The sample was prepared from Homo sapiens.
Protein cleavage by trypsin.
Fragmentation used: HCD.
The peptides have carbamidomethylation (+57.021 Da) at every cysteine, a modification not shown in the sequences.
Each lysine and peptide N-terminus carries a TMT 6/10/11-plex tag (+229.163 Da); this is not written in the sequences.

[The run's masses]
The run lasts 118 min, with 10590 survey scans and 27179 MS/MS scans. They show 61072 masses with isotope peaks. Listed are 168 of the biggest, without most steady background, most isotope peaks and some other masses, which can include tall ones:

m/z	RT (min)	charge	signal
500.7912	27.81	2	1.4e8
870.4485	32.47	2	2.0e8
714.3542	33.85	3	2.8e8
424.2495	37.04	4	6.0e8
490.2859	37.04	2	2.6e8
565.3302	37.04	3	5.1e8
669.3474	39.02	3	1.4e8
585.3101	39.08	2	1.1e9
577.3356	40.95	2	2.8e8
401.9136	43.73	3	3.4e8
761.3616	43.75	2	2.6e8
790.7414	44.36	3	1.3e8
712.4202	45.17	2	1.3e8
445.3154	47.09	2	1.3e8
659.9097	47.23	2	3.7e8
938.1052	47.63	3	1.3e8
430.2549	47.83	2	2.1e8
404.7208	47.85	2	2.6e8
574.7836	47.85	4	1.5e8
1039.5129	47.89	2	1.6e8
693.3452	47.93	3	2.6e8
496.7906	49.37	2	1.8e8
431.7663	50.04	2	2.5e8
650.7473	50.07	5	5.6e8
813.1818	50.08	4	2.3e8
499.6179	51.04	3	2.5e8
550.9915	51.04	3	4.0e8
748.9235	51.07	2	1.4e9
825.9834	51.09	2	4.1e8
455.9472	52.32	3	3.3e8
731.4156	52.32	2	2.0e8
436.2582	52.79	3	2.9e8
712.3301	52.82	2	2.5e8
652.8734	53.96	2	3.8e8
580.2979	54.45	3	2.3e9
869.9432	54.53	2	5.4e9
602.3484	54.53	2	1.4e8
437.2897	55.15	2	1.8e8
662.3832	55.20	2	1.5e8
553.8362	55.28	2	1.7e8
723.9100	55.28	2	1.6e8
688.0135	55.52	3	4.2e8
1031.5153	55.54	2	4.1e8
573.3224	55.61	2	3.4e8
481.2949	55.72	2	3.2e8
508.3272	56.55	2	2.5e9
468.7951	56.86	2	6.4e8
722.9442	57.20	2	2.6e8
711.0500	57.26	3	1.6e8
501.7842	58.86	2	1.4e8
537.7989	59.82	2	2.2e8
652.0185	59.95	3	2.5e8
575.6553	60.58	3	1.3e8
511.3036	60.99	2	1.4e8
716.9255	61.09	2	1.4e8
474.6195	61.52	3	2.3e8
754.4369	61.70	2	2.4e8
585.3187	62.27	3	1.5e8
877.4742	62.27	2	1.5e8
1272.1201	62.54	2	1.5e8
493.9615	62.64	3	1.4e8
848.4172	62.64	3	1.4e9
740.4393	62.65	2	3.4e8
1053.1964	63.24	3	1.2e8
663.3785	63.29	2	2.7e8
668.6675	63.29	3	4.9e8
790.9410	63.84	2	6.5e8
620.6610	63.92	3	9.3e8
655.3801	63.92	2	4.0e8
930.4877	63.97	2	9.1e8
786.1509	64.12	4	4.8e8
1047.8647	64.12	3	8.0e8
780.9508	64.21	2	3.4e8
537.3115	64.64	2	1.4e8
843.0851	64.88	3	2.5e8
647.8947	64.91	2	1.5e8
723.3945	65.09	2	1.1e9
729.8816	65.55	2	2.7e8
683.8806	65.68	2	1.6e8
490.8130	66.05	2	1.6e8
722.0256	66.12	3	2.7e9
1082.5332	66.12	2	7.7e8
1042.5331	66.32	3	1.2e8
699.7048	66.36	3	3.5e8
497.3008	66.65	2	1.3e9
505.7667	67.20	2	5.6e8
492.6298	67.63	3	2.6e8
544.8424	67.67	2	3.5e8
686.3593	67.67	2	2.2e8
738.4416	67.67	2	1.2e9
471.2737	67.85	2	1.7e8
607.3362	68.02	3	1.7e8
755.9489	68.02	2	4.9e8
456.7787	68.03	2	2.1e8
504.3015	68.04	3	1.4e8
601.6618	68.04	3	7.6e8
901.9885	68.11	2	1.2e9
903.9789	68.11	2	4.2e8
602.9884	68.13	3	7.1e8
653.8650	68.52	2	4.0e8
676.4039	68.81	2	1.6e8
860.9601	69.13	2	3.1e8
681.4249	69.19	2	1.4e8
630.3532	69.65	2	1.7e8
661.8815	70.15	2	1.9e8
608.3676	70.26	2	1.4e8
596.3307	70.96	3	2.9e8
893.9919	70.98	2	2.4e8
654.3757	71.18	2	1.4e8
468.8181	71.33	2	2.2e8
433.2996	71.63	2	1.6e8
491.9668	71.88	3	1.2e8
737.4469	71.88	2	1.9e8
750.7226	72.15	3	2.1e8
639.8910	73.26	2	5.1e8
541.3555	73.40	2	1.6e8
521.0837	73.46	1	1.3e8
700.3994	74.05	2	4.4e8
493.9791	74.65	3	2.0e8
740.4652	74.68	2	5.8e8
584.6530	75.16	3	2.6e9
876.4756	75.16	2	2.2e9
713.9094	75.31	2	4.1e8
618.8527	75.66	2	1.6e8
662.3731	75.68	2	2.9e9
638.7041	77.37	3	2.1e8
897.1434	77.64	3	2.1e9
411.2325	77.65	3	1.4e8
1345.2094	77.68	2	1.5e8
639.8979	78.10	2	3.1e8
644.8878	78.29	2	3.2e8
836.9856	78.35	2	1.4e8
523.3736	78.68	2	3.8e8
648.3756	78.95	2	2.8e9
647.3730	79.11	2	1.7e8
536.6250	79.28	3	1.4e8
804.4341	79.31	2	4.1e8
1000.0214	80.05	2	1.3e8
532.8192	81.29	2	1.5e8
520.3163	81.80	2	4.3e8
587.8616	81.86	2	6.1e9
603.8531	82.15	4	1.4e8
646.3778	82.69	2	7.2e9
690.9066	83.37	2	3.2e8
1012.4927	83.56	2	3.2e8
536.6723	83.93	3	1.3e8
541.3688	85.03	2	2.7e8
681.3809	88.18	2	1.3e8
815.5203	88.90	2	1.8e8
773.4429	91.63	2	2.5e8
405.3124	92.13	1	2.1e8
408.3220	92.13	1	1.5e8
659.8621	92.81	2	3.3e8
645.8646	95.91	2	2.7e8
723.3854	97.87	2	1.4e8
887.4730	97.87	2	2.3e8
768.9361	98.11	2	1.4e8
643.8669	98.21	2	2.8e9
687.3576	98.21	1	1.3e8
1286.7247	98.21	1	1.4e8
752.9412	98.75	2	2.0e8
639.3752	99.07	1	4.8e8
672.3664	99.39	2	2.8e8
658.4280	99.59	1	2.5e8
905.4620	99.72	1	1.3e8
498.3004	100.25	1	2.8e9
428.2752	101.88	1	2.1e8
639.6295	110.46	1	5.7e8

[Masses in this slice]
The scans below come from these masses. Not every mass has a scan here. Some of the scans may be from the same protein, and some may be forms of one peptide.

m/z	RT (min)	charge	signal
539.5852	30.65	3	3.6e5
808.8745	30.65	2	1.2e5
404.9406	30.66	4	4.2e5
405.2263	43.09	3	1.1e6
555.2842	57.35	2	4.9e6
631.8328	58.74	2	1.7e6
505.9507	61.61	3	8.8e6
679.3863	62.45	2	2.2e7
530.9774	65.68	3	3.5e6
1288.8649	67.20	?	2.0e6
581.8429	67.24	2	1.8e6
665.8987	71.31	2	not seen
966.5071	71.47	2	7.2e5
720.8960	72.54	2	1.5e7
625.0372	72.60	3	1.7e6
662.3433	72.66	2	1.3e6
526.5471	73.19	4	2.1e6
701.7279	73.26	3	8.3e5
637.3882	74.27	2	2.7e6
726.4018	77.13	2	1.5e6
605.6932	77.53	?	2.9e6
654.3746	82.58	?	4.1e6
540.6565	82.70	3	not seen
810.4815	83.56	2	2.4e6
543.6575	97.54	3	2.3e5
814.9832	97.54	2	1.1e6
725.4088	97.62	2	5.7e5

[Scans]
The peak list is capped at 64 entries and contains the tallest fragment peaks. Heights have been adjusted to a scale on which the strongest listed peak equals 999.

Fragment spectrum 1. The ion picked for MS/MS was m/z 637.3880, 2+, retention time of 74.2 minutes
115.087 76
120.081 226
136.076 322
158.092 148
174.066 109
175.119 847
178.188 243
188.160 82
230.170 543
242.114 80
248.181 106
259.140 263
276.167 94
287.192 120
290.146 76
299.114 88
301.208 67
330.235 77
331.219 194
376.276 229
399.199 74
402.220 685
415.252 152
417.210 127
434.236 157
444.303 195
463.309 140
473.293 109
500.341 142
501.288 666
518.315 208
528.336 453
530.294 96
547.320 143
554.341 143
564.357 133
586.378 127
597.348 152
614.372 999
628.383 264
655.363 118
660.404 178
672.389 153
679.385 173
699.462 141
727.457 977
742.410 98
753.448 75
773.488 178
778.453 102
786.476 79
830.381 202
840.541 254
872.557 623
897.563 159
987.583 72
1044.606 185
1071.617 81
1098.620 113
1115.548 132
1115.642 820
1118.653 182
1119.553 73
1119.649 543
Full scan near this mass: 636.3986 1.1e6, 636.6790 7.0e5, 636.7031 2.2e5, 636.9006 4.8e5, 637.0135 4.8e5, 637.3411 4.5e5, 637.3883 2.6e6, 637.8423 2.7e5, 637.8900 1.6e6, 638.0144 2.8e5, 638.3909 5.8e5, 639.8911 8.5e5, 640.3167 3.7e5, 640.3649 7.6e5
Suggested sequence: GDVILIGTTR
Confidence in the match: 99%
Not ruled out: none close
Interpreted peaks:
158.092 y1-NH3
175.119 y1
230.170 whole tag
259.140 y2-NH3
276.167 y2
287.192 b1
402.220 b2
417.210 y4-NH3
434.236 y4
473.293 a3
501.288 b3
530.294 y5-NH3
547.320 y5
586.378 a4
614.372 b4
628.383 precursor-H2O++
660.404 y6
699.462 a5
727.457 b5
773.488 y7
840.541 b6
872.557 y8
897.563 b7
987.583 y9

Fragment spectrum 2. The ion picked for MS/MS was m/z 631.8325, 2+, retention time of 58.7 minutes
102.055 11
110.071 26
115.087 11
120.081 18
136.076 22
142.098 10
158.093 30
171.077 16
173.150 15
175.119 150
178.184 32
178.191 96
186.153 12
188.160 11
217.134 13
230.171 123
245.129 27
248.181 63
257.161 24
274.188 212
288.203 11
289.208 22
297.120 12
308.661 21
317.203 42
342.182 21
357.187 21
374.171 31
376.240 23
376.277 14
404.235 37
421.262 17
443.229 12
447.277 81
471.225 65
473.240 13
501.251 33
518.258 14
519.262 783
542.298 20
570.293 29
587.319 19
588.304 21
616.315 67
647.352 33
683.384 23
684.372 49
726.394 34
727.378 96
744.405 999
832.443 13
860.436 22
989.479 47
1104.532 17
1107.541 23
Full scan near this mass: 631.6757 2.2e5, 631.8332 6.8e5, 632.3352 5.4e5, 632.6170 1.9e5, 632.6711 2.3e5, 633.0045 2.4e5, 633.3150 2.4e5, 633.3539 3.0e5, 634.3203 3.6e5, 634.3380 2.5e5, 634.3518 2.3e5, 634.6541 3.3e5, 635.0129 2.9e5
Suggested sequence: SSDPPFEVR
Confidence in the match: 99%
Not ruled out: none close
Interpreted peaks:
102.055 imm(E)
120.081 imm(F)
158.093 y1-NH3
175.119 y1
217.134 int. PF-CO
230.171 whole tag
245.129 int. PF
257.161 y2-NH3
274.188 y2
289.208 a1
317.203 b1
342.182 int. PPF
374.171 int. PFE
376.240 a2
404.235 b2
471.225 int. PPFE
473.240 int. PFEV
501.251 b3-H2O
519.262 b3
570.293 int. PPFEV
616.315 b4
647.352 y5
726.394 y6-H2O
727.378 y6-NH3
744.405 y6
832.443 a6
860.436 b6
989.479 b7

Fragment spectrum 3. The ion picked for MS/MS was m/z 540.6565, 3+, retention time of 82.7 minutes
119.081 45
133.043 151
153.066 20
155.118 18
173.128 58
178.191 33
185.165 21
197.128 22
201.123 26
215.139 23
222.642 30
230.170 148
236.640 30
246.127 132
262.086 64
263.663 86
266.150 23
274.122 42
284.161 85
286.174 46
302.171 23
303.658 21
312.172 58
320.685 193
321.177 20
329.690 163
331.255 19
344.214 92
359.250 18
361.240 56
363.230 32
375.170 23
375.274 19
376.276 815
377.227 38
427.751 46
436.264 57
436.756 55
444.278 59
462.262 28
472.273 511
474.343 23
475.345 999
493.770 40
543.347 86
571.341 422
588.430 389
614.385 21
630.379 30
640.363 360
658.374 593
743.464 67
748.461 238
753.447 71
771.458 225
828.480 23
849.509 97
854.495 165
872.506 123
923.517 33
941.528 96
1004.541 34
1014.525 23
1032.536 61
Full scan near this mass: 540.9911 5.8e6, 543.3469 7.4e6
Suggested sequence: NQVSLTCLVK
Confidence in the match: 99%
Not ruled out: none close
Interpreted peaks:
133.043 imm(C(cam))
173.128 int. SL-CO
197.128 int. LT-H2O
201.123 int. SL
215.139 int. LT
230.170 whole tag
246.127 int. CL-CO
262.086 int. TC
274.122 int. CL
284.161 int. SLT-H2O
302.171 int. SLT
344.214 b1
359.250 y1-NH3
375.170 int. LTC
376.276 y1
444.278 a2
472.273 b2
475.345 y2
543.347 a3
571.341 b3
588.430 y3
630.379 a4
640.363 b4-H2O
658.374 b4
743.464 a5
748.461 y4
753.447 b5-H2O
771.458 b5
849.509 y5
854.495 b6-H2O
872.506 b6
1004.541 a7
1014.525 b7-H2O
1032.536 b7

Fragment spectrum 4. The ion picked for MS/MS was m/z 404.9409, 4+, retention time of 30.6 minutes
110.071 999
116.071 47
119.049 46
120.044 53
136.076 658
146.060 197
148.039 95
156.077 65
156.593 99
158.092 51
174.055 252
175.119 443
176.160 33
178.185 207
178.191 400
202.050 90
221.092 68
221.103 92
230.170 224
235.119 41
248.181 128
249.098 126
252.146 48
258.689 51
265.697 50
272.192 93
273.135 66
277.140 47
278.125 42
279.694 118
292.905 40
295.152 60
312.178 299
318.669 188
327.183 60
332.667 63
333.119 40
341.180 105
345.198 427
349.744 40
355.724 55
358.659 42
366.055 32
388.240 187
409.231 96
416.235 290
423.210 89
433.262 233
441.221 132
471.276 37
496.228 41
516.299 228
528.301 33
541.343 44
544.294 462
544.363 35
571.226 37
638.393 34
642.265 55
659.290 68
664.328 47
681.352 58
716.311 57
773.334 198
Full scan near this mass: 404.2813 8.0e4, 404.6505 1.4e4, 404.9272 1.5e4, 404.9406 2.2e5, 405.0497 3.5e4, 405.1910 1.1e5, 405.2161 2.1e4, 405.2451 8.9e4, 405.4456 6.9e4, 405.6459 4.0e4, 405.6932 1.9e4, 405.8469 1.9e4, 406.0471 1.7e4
Suggested sequence: DAQHYGGW[Dioxidation]EHR
Confidence in the match: 90%
Not ruled out: none close
Interpreted peaks:
110.071 imm(H)
136.076 imm(Y)
156.593 y2++
158.092 y1-NH3
175.119 y1
221.092 int. YG
230.170 whole tag
295.152 y2-NH3
312.178 y2
332.667 b4-NH3++
333.119 int. GGW[Dioxidation]
341.180 b4++
345.198 b1
358.659 y5++
388.240 a2
416.235 b2
423.210 y3-H2O
441.221 y3
516.299 a3
544.294 b3
642.265 y4-NH3
659.290 y4
664.328 b4-NH3
681.352 b4
716.311 y5
773.334 y6

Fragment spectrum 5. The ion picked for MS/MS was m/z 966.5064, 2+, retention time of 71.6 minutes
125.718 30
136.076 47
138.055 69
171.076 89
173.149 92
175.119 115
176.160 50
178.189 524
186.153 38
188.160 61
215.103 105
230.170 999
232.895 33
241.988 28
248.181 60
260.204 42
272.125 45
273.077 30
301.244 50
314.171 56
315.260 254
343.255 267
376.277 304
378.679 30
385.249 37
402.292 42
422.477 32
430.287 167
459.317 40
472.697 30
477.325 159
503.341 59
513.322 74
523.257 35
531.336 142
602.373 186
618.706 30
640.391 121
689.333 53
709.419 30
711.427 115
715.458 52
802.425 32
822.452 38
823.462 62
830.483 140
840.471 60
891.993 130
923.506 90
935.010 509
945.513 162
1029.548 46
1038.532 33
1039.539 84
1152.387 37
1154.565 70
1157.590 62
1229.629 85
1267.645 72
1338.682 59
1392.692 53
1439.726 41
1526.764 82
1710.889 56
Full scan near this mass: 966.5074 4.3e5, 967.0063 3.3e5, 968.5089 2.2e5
Suggested sequence: ISTAIDDM[Oxidation]EAYTK
Confidence in the match: 99%
Not ruled out: none close
Interpreted peaks:
136.076 imm(Y)
230.170 whole tag
315.260 a1
343.255 b1
376.277 y1
402.292 a2
430.287 b2
459.317 y2-H2O
477.325 y2
503.341 a3
513.322 b3-H2O
531.336 b3
602.373 b4
640.391 y3
711.427 y4
715.458 b5
822.452 y5-H2O
830.483 b6
840.471 y5
923.506 y6-CH4SO
945.513 b7
1038.532 y7-CH4SO
1157.590 b9-CH4SO

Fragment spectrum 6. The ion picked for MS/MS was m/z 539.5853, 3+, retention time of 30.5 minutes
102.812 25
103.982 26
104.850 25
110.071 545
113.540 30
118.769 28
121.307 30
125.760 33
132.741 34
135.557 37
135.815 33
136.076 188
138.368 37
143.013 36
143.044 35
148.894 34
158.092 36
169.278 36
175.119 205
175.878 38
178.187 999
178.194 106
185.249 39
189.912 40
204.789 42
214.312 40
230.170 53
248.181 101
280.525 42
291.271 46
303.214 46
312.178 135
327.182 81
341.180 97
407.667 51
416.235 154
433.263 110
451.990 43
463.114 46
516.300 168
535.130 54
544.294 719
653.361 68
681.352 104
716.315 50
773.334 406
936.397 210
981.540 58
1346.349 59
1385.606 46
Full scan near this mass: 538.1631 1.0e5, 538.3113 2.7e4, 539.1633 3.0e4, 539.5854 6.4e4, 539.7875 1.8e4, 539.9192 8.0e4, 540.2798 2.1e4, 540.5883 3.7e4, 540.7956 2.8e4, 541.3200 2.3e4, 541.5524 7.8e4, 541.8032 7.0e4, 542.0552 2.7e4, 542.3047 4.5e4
The same neutral mass as scan 4, at another charge and at about the same time. The peaks in common include that scan's b2, b3, b4, b4++, y1, y2, y5 and y6.
Suggested sequence: DAQHYGGW[Dioxidation]EHR
Confidence in the match: 85%
Not ruled out: none close
Interpreted peaks:
110.071 imm(H)
136.076 imm(Y)
158.092 y1-NH3
175.119 y1
230.170 whole tag
312.178 y2
341.180 b4++
416.235 b2
516.300 a3
544.294 b3
653.361 a4
681.352 b4
716.315 y5
773.334 y6
936.397 y7

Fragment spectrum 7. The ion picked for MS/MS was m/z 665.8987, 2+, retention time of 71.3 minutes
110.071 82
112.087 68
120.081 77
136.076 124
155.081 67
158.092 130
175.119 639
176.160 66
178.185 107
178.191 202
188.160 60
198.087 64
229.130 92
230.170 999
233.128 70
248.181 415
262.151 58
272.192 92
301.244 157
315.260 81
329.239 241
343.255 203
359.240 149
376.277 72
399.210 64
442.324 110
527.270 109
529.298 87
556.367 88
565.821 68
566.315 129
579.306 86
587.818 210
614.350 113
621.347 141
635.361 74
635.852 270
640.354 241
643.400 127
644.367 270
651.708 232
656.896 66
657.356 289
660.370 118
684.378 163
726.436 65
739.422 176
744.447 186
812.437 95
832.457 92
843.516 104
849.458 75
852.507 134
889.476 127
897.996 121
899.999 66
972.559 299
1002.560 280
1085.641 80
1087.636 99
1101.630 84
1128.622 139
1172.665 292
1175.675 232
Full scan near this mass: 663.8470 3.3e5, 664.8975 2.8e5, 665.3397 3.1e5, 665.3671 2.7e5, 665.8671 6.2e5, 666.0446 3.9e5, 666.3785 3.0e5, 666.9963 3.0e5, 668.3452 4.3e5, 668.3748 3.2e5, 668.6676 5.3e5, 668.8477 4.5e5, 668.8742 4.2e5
Suggested sequence: VLNSTVELAR
Confidence in the match: 99%
Not ruled out: none close
Interpreted peaks:
112.087 imm(R-NH3)
158.092 y1-NH3
175.119 y1
229.130 y2-NH3
230.170 whole tag
301.244 a1
329.239 b1
359.240 y3
442.324 b2
556.367 b3
643.400 b4
656.896 precursor-H2O++
726.436 b5-H2O
744.447 b5
843.516 b6
889.476 y8
972.559 b7
1002.560 y9
1085.641 b8

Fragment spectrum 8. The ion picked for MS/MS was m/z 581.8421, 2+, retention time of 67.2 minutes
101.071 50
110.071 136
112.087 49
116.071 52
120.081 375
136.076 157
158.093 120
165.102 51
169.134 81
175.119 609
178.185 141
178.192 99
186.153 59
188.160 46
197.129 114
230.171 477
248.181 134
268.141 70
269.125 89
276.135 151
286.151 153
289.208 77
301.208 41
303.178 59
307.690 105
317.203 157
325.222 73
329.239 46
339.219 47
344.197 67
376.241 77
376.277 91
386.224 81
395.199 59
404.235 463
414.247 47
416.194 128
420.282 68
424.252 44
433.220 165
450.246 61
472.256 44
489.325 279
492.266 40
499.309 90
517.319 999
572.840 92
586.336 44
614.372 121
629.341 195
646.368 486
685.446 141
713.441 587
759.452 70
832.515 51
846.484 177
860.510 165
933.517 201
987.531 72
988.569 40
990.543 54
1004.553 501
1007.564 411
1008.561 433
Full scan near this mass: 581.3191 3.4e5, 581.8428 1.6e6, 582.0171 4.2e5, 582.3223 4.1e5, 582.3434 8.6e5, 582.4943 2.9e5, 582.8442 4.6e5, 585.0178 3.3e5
Suggested sequence: SSIPVFQR
Confidence in the match: 99%
Not ruled out: none close
Interpreted peaks:
101.071 imm(Q)
112.087 imm(R-NH3)
120.081 imm(F)
158.093 y1-NH3
169.134 int. PV-CO
175.119 y1
197.129 int. PV
230.171 whole tag
276.135 int. FQ
286.151 y2-NH3
289.208 a1
303.178 y2
317.203 b1
344.197 int. PVF
376.241 a2
386.224 b2-H2O
404.235 b2
433.220 y3-NH3
450.246 y3
472.256 int. PVFQ
489.325 a3
499.309 b3-H2O
517.319 b3
572.840 precursor-H2O++
614.372 b4
629.341 y5-NH3
646.368 y5
685.446 a5
713.441 b5
759.452 y6
832.515 a6
846.484 y7
860.510 b6
988.569 b7

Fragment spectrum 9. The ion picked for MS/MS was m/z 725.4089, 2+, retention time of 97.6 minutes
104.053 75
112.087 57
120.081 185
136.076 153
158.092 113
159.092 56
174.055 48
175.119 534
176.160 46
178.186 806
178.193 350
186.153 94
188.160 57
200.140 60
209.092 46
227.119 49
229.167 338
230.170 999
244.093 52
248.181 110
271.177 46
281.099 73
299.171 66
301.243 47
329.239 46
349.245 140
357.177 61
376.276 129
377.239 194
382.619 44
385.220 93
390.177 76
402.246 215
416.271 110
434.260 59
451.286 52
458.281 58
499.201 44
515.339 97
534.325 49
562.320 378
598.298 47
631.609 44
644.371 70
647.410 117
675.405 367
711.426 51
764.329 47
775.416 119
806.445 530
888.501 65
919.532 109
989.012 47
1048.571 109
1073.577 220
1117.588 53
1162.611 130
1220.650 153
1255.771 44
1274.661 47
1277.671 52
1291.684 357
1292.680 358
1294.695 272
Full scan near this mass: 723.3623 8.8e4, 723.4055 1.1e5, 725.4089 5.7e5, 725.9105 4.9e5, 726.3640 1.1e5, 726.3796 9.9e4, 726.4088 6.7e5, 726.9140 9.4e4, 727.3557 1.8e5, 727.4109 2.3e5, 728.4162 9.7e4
Suggested sequence: FGQIMIENLR
Confidence in the match: 99%
Not ruled out: none close
Interpreted peaks:
104.053 imm(M)
112.087 imm(R-NH3)
120.081 imm(F)
158.092 y1-NH3
175.119 y1
230.170 whole tag
271.177 y2-NH3
299.171 int. GQI
349.245 a1
357.177 int. IEN
377.239 b1
385.220 y3-NH3
402.246 y3
434.260 b2
534.325 a3
562.320 b3
644.371 y5
647.410 a4
675.405 b4
775.416 y6
806.445 b5
888.501 y7
919.532 b6
1048.571 b7
1073.577 y9
1162.611 b8

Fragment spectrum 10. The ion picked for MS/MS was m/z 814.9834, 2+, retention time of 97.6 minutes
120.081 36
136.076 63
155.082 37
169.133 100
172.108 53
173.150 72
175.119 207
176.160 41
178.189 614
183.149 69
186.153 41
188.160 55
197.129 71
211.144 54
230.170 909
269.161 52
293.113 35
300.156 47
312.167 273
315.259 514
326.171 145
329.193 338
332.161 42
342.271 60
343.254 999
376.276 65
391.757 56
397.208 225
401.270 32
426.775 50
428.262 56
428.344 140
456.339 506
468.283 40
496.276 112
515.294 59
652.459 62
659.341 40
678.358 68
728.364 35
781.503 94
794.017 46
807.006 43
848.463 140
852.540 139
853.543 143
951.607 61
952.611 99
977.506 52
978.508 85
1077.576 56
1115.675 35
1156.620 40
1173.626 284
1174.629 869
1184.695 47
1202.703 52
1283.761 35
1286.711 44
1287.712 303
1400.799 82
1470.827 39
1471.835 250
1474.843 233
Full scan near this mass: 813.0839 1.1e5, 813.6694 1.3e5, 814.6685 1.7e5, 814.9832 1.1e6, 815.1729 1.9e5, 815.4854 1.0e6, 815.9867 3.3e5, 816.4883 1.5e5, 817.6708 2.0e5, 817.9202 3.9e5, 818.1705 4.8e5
Suggested sequence: LLPVEAVYSVPGR
Confidence in the match: 99%
Not ruled out: none close
Interpreted peaks:
136.076 imm(Y)
155.082 int. PG
169.133 int. PV-CO
175.119 y1
183.149 int. LP-CO
197.129 int. PV
211.144 int. LP
230.170 whole tag
300.156 int. VEA
312.167 y3-NH3
315.259 a1
326.171 int. PVE
329.193 y3
343.254 b1
397.208 int. PVEA
428.262 y4
428.344 a2
456.339 b2
496.276 int. PVEAV
515.294 y5
652.459 b4
659.341 int. PVEAVY
678.358 y6
781.503 b5
848.463 y8
852.540 b6
853.543 b6 isotope
951.607 b7
977.506 y9
1173.626 y11
1286.711 y12

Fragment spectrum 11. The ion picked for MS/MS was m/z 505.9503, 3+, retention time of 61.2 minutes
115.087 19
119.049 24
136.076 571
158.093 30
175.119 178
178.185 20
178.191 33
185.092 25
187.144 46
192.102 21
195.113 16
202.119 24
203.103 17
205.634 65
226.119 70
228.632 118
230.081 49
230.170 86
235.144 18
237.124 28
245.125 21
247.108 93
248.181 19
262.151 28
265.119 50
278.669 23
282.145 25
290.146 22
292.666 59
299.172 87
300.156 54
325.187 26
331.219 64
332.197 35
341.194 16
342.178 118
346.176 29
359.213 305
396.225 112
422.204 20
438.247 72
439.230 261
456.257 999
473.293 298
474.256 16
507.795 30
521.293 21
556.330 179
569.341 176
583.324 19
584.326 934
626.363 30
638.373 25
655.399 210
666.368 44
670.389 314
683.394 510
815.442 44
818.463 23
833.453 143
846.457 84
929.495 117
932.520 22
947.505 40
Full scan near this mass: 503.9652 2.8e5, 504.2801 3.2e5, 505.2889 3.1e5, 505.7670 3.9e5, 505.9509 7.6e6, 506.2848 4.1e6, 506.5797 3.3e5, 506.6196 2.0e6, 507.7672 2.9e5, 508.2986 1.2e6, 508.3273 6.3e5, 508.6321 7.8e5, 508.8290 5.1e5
Suggested sequence: EPQVYTLPPSR
Confidence in the match: 99%
Not ruled out: none close
Interpreted peaks:
136.076 imm(Y)
158.093 y1-NH3
175.119 y1
185.092 int. PS
195.113 int. PP
226.119 int. PQ
228.632 y4++
230.170 whole tag
237.124 int. YT-CO
245.125 y2-NH3
247.108 int. YT-H2O
262.151 y2
265.119 int. YT
282.145 int. PPS
325.187 int. PQV
331.219 a1
341.194 y3-H2O
342.178 y3-NH3
359.213 b1
438.247 y4-H2O
439.230 y4-NH3
556.330 a3
569.341 y5
584.326 b3
655.399 a4
666.368 b4-NH3
670.389 y6
683.394 b4
815.442 y7-H2O
818.463 a5
833.453 y7
846.457 b5
929.495 b6-H2O
932.520 y8
947.505 b6

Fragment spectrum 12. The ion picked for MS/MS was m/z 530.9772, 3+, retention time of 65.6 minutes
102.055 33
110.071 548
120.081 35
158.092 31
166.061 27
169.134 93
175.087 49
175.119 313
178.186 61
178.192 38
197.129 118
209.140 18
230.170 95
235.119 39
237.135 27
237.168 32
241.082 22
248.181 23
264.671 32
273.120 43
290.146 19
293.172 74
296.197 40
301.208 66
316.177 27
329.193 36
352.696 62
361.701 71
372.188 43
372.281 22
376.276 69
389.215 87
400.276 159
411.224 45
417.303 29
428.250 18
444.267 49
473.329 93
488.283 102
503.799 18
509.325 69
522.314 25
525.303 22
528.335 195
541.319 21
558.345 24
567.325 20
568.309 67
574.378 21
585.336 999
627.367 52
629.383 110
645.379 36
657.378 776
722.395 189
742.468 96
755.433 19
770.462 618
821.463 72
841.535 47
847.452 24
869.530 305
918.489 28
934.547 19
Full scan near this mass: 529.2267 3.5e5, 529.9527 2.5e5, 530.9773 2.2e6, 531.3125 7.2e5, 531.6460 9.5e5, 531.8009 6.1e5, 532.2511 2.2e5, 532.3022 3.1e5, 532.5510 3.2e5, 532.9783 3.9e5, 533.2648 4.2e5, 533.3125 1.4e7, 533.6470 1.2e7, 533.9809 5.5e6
Suggested sequence: AVQELVHPVVDR
Confidence in the match: 99%
Not ruled out: none close
Interpreted peaks:
102.055 imm(E)
110.071 imm(H)
158.092 y1-NH3
169.134 int. PV-CO
175.119 y1
197.129 int. PV
209.140 int. VH-CO
230.170 whole tag
235.119 int. HP
237.135 int. VH
273.120 y2-NH3
290.146 y2
293.172 y5++
296.197 int. PVV
301.208 b1
352.696 y6-H2O++
361.701 y6++
372.188 y3-NH3
372.281 a2
389.215 y3
400.276 b2
411.224 int. PVVD
488.283 y4
503.799 b7++
525.303 precursor-NH3+++
528.335 b3
567.325 y5-H2O
568.309 y5-NH3
585.336 y5
629.383 a4
657.378 b4
722.395 y6
742.468 a5
770.462 b5
821.463 y7
841.535 a6
869.530 b6
934.547 y8

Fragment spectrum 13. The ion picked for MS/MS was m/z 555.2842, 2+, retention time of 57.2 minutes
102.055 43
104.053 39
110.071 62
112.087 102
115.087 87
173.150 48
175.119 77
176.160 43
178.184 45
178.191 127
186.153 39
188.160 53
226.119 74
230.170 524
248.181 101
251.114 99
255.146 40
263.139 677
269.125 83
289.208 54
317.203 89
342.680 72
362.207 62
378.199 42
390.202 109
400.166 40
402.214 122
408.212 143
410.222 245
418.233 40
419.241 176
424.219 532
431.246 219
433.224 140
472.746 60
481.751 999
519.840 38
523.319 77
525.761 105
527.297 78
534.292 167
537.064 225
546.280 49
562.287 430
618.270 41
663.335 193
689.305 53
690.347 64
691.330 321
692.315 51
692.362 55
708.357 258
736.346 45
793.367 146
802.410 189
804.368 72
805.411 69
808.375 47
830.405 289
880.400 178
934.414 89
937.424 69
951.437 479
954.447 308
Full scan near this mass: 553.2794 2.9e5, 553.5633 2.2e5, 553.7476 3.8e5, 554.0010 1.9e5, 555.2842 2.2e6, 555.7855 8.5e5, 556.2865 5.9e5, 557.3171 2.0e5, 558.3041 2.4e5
Suggested sequence: SGGMERPF
Confidence in the match: 99%
Not ruled out: none close
Interpreted peaks:
102.055 imm(E)
104.053 imm(M)
112.087 imm(R-NH3)
230.170 whole tag
263.139 y2
289.208 a1
317.203 b1
402.214 y3-NH3
419.241 y3
424.219 b6++
431.246 b3
472.746 b7++
534.292 a4
546.280 precursor-H2O++
562.287 b4
663.335 a5
691.330 b5
736.346 y6
793.367 y7
830.405 b6-NH3

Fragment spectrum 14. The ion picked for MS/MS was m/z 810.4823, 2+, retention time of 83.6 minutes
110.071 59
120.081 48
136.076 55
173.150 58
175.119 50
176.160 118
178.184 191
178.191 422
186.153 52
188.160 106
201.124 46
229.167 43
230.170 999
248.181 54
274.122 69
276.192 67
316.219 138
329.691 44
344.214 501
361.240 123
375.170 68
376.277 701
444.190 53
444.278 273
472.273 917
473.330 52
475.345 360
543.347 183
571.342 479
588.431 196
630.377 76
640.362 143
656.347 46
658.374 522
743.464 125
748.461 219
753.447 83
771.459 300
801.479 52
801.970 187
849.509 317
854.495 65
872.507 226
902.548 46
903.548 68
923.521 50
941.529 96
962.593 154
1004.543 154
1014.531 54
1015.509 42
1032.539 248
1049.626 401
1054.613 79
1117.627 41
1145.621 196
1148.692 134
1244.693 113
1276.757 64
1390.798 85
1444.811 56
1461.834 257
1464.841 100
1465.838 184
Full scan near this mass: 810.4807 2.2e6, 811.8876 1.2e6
The same neutral mass as scan 3, in a different charge state. The peaks in common include scan 3's b5, b6, b7, y1, y2, y3, y4 and y5.
Suggested sequence: NQVSLTCLVK
Confidence in the match: 99%
Not ruled out: none close
Interpreted peaks:
201.124 int. SL
230.170 whole tag
274.122 int. CL
316.219 a1
344.214 b1
375.170 int. LTC
376.277 y1
444.278 a2
472.273 b2
475.345 y2
543.347 a3
571.342 b3
588.431 y3
630.377 a4
640.362 b4-H2O
658.374 b4
743.464 a5
748.461 y4
753.447 b5-H2O
771.459 b5
801.479 precursor-H2O++
801.970 precursor-NH3++
849.509 y5
854.495 b6-H2O
872.507 b6
962.593 y6
1004.543 a7
1014.531 b7-H2O
1015.509 b7-NH3
1032.539 b7
1049.626 y7
1117.627 a8
1145.621 b8
1148.692 y8
1244.693 b9
1276.757 y9

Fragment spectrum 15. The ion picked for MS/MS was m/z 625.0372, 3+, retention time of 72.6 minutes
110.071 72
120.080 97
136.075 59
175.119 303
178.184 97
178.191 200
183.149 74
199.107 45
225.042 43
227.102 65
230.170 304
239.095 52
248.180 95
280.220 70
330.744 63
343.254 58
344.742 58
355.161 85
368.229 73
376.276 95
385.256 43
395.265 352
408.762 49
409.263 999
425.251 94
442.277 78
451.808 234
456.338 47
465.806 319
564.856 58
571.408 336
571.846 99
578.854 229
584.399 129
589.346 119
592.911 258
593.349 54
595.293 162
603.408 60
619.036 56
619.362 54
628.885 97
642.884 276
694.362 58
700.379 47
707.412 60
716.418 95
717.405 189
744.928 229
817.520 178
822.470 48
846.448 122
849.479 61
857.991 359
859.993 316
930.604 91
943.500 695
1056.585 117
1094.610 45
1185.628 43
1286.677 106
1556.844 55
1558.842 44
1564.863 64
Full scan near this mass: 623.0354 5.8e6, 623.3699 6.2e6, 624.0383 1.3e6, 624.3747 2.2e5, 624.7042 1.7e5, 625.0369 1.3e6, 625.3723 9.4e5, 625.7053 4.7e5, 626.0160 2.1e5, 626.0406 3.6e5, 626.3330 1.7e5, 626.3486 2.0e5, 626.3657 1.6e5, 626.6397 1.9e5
Suggested sequence: KTEIPEQFGPIR
Confidence in the match: 99%
Not ruled out: none close
Interpreted peaks:
120.080 imm(F)
175.119 y1
199.107 int. PE-CO
227.102 int. PE
230.170 whole tag
344.742 b2++
355.161 int. PEQ
368.229 y3-NH3
385.256 y3
409.263 b3++
425.251 y4-NH3
442.277 y4
465.806 b4++
578.854 b6++
589.346 y5
619.036 precursor-H2O+++
619.362 precursor-NH3+++
642.884 b7++
700.379 y6-NH3
707.412 b8-H2O++
716.418 b8++
717.405 y6
744.928 b9++
817.520 b3
846.448 y7
930.604 b4
943.500 y8
1056.585 y9
1185.628 y10
1286.677 y11

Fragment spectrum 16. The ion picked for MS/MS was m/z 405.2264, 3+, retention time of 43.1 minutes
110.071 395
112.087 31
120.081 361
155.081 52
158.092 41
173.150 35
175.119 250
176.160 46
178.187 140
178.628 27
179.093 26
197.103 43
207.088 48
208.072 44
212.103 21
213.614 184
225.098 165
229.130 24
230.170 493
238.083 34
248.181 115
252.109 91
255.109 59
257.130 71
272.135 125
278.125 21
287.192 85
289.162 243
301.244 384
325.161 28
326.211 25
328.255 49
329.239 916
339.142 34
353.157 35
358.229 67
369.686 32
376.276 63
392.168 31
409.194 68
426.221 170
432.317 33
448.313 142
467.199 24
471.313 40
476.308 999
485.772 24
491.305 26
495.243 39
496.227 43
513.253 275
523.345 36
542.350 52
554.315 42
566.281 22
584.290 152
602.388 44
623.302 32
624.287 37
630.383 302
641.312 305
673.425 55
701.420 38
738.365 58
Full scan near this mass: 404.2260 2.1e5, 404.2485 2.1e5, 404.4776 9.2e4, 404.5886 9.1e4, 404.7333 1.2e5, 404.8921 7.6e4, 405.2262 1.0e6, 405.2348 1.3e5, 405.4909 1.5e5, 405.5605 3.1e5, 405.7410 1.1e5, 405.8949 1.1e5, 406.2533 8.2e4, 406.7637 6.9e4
Suggested sequence: VFPGASHNR
Confidence in the match: 99%
Not ruled out: none close
Interpreted peaks:
110.071 imm(H)
112.087 imm(R-NH3)
120.081 imm(F)
155.081 int. PG
158.092 y1-NH3
175.119 y1
197.103 int. SH-CO
207.088 int. SH-H2O
213.614 y3++
225.098 int. SH
230.170 whole tag
252.109 int. HN
257.130 y4++
272.135 y2-NH3
289.162 y2
301.244 a1
329.239 b1
339.142 int. SHN
353.157 int. GASH
369.686 y7++
409.194 y3-NH3
426.221 y3
448.313 a2
476.308 b2
495.243 y4-H2O
496.227 y4-NH3
513.253 y4
566.281 y5-H2O
584.290 y5
602.388 a4
623.302 y6-H2O
624.287 y6-NH3
630.383 b4
641.312 y6
673.425 a5
701.420 b5
738.365 y7

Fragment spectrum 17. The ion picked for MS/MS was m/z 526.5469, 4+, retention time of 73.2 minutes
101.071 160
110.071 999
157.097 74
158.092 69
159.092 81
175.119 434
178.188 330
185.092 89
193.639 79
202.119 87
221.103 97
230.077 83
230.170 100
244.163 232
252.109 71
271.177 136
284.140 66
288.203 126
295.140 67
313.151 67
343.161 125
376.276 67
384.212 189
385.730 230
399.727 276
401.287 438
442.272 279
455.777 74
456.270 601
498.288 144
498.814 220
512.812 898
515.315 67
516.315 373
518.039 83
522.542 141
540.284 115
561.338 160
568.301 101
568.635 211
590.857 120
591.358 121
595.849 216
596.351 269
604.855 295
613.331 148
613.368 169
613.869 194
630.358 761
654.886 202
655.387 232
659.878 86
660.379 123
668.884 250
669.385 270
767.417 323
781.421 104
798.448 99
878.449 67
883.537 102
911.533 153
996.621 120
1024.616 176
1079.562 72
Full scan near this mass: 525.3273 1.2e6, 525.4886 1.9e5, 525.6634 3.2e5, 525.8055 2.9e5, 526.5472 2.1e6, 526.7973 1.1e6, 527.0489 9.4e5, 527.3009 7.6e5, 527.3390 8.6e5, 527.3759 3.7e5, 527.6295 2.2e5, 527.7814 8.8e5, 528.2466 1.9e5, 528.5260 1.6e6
Suggested sequence: REPWLLPSQHNDIIR
Confidence in the match: 99%
Not ruled out: none close
Interpreted peaks:
101.071 imm(Q)
110.071 imm(H)
157.097 int. PS-CO
158.092 y1-NH3
159.092 imm(W)
175.119 y1
185.092 int. PS
193.639 b1++
230.077 int. ND
230.170 whole tag
252.109 int. HN
271.177 y2-NH3
284.140 int. PW
288.203 y2
295.140 int. PSQ-H2O
313.151 int. PSQ
343.161 int. NDI
384.212 y6++
399.727 b4++
401.287 y3
456.270 b5++
498.288 b2-NH3
512.812 b6++
515.315 b2
516.315 y4
540.284 y9++
561.338 b7++
568.301 b12+++
595.849 b8-H2O++
596.351 b8-H2O++ isotope
604.855 b8++
613.331 y5-NH3
630.358 y5
659.878 b9-H2O++
660.379 b9-H2O++ isotope
668.884 b9++
669.385 b9++ isotope
767.417 y6
781.421 b4-NH3
798.448 b4
878.449 y7-NH3
883.537 a5
911.533 b5
996.621 a6
1024.616 b6
1079.562 y9

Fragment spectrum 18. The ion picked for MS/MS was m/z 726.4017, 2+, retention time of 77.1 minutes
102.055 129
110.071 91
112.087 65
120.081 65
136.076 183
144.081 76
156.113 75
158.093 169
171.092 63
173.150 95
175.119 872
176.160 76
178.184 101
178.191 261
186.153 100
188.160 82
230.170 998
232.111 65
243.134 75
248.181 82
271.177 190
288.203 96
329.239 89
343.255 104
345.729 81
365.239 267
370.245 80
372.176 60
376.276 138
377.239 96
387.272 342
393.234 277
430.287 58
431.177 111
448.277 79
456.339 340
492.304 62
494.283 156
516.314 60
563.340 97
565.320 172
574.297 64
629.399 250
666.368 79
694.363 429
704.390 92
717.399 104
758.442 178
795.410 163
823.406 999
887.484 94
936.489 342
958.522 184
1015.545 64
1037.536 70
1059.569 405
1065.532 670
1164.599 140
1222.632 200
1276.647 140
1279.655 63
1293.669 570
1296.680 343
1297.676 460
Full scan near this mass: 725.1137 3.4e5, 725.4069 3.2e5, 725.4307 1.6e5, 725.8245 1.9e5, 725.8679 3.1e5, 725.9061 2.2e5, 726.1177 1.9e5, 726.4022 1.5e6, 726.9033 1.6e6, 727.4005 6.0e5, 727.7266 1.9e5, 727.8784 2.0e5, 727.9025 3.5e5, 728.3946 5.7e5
Suggested sequence: YTAEEIEVLR
Confidence in the match: 99%
Not ruled out: none close
Interpreted peaks:
102.055 imm(E)
112.087 imm(R-NH3)
136.076 imm(Y)
158.093 y1-NH3
175.119 y1
230.170 whole tag
243.134 int. EI
271.177 y2-NH3
288.203 y2
365.239 a1
370.245 y3-NH3
372.176 int. EEI
387.272 y3
393.234 b1
431.177 int. TAEE
494.283 b2
516.314 y4
565.320 b3
629.399 y5
666.368 a4
694.363 b4
717.399 precursor-H2O++
758.442 y6
795.410 a5
823.406 b5
887.484 y7
936.489 b6
958.522 y8
1037.536 a7
1059.569 y9
1065.532 b7
1164.599 b8

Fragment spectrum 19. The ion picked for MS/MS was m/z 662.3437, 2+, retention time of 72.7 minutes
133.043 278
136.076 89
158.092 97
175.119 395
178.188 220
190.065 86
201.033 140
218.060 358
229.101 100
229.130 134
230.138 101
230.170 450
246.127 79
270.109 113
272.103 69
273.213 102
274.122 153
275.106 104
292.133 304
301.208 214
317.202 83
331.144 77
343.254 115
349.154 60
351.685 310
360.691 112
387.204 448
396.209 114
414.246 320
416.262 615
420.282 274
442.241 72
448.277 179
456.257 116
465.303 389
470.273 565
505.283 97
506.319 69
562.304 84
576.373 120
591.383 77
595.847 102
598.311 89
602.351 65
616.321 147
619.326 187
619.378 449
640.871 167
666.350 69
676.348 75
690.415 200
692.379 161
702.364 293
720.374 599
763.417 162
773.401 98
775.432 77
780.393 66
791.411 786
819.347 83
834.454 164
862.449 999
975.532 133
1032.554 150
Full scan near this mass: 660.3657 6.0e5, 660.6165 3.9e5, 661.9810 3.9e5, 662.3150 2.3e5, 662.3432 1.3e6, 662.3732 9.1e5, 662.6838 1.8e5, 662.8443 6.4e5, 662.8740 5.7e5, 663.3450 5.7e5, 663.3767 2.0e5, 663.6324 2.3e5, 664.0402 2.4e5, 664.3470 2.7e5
Suggested sequence: STSGGTAALGCL
Confidence in the match: 99%
Not ruled out: none close
Interpreted peaks:
133.043 imm(C(cam))
230.170 whole tag
274.122 y2-H2O
292.133 y2
317.202 b1
331.144 y3-H2O
349.154 y3
505.283 b3
562.304 b4
619.326 b5
692.379 a6
702.364 b6-H2O
720.374 b6
763.417 a7
773.401 b7-H2O
791.411 b7
834.454 a8
862.449 b8
975.532 b9
1032.554 b10

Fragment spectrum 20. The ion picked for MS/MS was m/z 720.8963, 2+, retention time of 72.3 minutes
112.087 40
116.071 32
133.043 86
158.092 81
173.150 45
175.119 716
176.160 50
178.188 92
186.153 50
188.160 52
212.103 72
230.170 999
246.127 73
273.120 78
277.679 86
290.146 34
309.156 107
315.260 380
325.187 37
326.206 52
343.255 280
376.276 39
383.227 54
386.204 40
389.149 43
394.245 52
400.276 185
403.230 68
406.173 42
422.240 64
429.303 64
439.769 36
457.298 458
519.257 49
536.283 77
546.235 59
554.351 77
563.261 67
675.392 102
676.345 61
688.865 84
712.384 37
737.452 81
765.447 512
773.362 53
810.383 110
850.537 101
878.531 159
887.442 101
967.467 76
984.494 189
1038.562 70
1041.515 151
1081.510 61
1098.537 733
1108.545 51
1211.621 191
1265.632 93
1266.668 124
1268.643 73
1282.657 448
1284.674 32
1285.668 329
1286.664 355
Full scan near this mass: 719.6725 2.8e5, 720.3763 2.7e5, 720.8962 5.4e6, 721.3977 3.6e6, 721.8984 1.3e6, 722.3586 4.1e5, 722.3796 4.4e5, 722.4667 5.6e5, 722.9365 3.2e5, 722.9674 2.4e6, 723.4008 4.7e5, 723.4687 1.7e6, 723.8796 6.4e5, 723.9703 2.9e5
Suggested sequence: IGGPPNICLDR
Confidence in the match: 99%
Not ruled out: none close
Interpreted peaks:
112.087 imm(R-NH3)
133.043 imm(C(cam))
158.092 y1-NH3
175.119 y1
212.103 int. PN
230.170 whole tag
273.120 y2-NH3
290.146 y2
309.156 int. PPN
315.260 a1
325.187 int. PNI
343.255 b1
386.204 y3-NH3
389.149 int. CLD
400.276 b2
403.230 y3
422.240 int. PPNI
429.303 a3
457.298 b3
546.235 y4-NH3
554.351 b4
563.261 y4
676.345 y5
712.384 precursor-NH3++
737.452 a6
765.447 b6
773.362 y6-NH3
850.537 a7
878.531 b7
887.442 y7
967.467 y8-NH3
984.494 y8
1038.562 b8
1041.515 y9
1081.510 y10-NH3
1098.537 y10
1266.668 b10

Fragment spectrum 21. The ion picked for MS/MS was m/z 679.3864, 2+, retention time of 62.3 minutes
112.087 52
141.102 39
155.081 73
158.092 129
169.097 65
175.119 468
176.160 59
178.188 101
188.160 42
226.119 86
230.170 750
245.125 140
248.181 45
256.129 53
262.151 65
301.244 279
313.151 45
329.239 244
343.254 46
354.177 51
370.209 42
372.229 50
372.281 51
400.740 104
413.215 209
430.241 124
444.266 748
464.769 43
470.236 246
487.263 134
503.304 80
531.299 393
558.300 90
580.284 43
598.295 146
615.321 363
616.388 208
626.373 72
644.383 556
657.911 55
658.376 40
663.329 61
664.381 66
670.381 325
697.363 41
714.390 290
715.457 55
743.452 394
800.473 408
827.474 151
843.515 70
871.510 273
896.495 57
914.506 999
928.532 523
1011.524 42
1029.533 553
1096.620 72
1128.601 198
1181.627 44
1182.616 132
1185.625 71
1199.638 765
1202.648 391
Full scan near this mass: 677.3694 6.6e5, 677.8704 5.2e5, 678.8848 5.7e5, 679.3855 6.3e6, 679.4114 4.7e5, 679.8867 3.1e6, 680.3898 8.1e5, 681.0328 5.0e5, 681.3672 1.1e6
Suggested sequence: VDSLVGAGPASR
Confidence in the match: 99%
Not ruled out: none close
Interpreted peaks:
112.087 imm(R-NH3)
141.102 int. PA-CO
155.081 int. GP
158.092 y1-NH3
169.097 int. PA
175.119 y1
226.119 int. AGP
230.170 whole tag
245.125 y2-NH3
256.129 int. PAS
262.151 y2
301.244 a1
313.151 int. GPAS
329.239 b1
413.215 y4-NH3
430.241 y4
444.266 b2
470.236 y5-NH3
487.263 y5
503.304 a3
531.299 b3
558.300 y6
598.295 y7-NH3
615.321 y7
616.388 a4
626.373 b4-H2O
644.383 b4
670.381 precursor-H2O++
697.363 y8-NH3
714.390 y8
715.457 a5
743.452 b5
800.473 b6
827.474 y9
843.515 a7
871.510 b7
896.495 y10-H2O
914.506 y10
928.532 b8
1011.524 y11-H2O
1029.533 y11
1096.620 b10

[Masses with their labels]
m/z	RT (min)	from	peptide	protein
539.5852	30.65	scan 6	DAQHYGGW[Dioxidation]EHR	GANAB
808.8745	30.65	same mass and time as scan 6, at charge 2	DAQHYGGW[Dioxidation]EHR	GANAB
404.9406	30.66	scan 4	DAQHYGGW[Dioxidation]EHR	GANAB
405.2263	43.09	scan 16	VFPGASHNR	SAMHD1
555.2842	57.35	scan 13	SGGMERPF	GANAB
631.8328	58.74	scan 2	SSDPPFEVR	PDHA1
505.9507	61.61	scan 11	EPQVYTLPPSR	Immunoglobulin gamma-1 heavy chain (P0DOX5) (or a close relative)
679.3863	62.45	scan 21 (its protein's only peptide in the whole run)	VDSLVGAGPASR	CD248 (rests on one peptide)
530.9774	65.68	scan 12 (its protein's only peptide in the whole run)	AVQELVHPVVDR	CNOT1 (rests on one peptide)
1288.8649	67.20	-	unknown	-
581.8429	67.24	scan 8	SSIPVFQR	GANAB
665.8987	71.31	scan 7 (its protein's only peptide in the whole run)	VLNSTVELAR	NEK1 (rests on one peptide)
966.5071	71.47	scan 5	ISTAIDDM[Oxidation]EAYTK	SAMHD1
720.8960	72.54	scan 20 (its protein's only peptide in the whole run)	IGGPPNICLDR	STAT3 (rests on one peptide)
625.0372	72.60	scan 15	KTEIPEQFGPIR	EML1
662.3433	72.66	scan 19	STSGGTAALGCL	Immunoglobulin gamma-1 heavy chain (P0DOX5) (or a close relative)
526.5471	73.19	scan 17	REPWLLPSQHNDIIR	GANAB
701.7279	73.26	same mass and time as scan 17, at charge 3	REPWLLPSQHNDIIR	GANAB
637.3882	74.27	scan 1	GDVILIGTTR	EML1
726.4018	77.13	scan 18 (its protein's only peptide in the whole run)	YTAEEIEVLR	CAPN7 (rests on one peptide)
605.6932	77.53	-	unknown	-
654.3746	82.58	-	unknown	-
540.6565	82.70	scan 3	NQVSLTCLVK	Immunoglobulin gamma-1 heavy chain (P0DOX5) (or a close relative)
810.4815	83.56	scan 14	NQVSLTCLVK	Immunoglobulin gamma-1 heavy chain (P0DOX5) (or a close relative)
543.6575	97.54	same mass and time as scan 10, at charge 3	LLPVEAVYSVPGR	TUFM
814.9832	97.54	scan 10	LLPVEAVYSVPGR	TUFM
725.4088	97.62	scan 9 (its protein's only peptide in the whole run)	FGQIMIENLR	LCMT1 (rests on one peptide)

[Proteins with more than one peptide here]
- Scans 1 and 15: 2 peptides of Echinoderm microtubule-associated protein-like 1 (EML1, O00423). These scans cover residues 496-507 and 514-523 of its 815 residues.
- Scans 3, 11, 14 and 19: 3 peptides of Immunoglobulin gamma-1 heavy chain (P0DOX5). These scans cover residues 136-147, 347-357 and 363-372 of its 449 residues. Each could also come from a close relative.
- Scans 4, 6, 8, 13 and 17: 4 peptides of Neutral alpha-glucosidase AB (GANAB, Q14697). These scans cover residues 559-569, 591-598, 684-698 and 798-805 of its 944 residues.
- Scans 5 and 16: 2 peptides of Deoxynucleoside triphosphate triphosphohydrolase SAMHD1 (SAMHD1, Q9Y3Z3). These scans cover residues 156-164 and 409-421 of its 626 residues.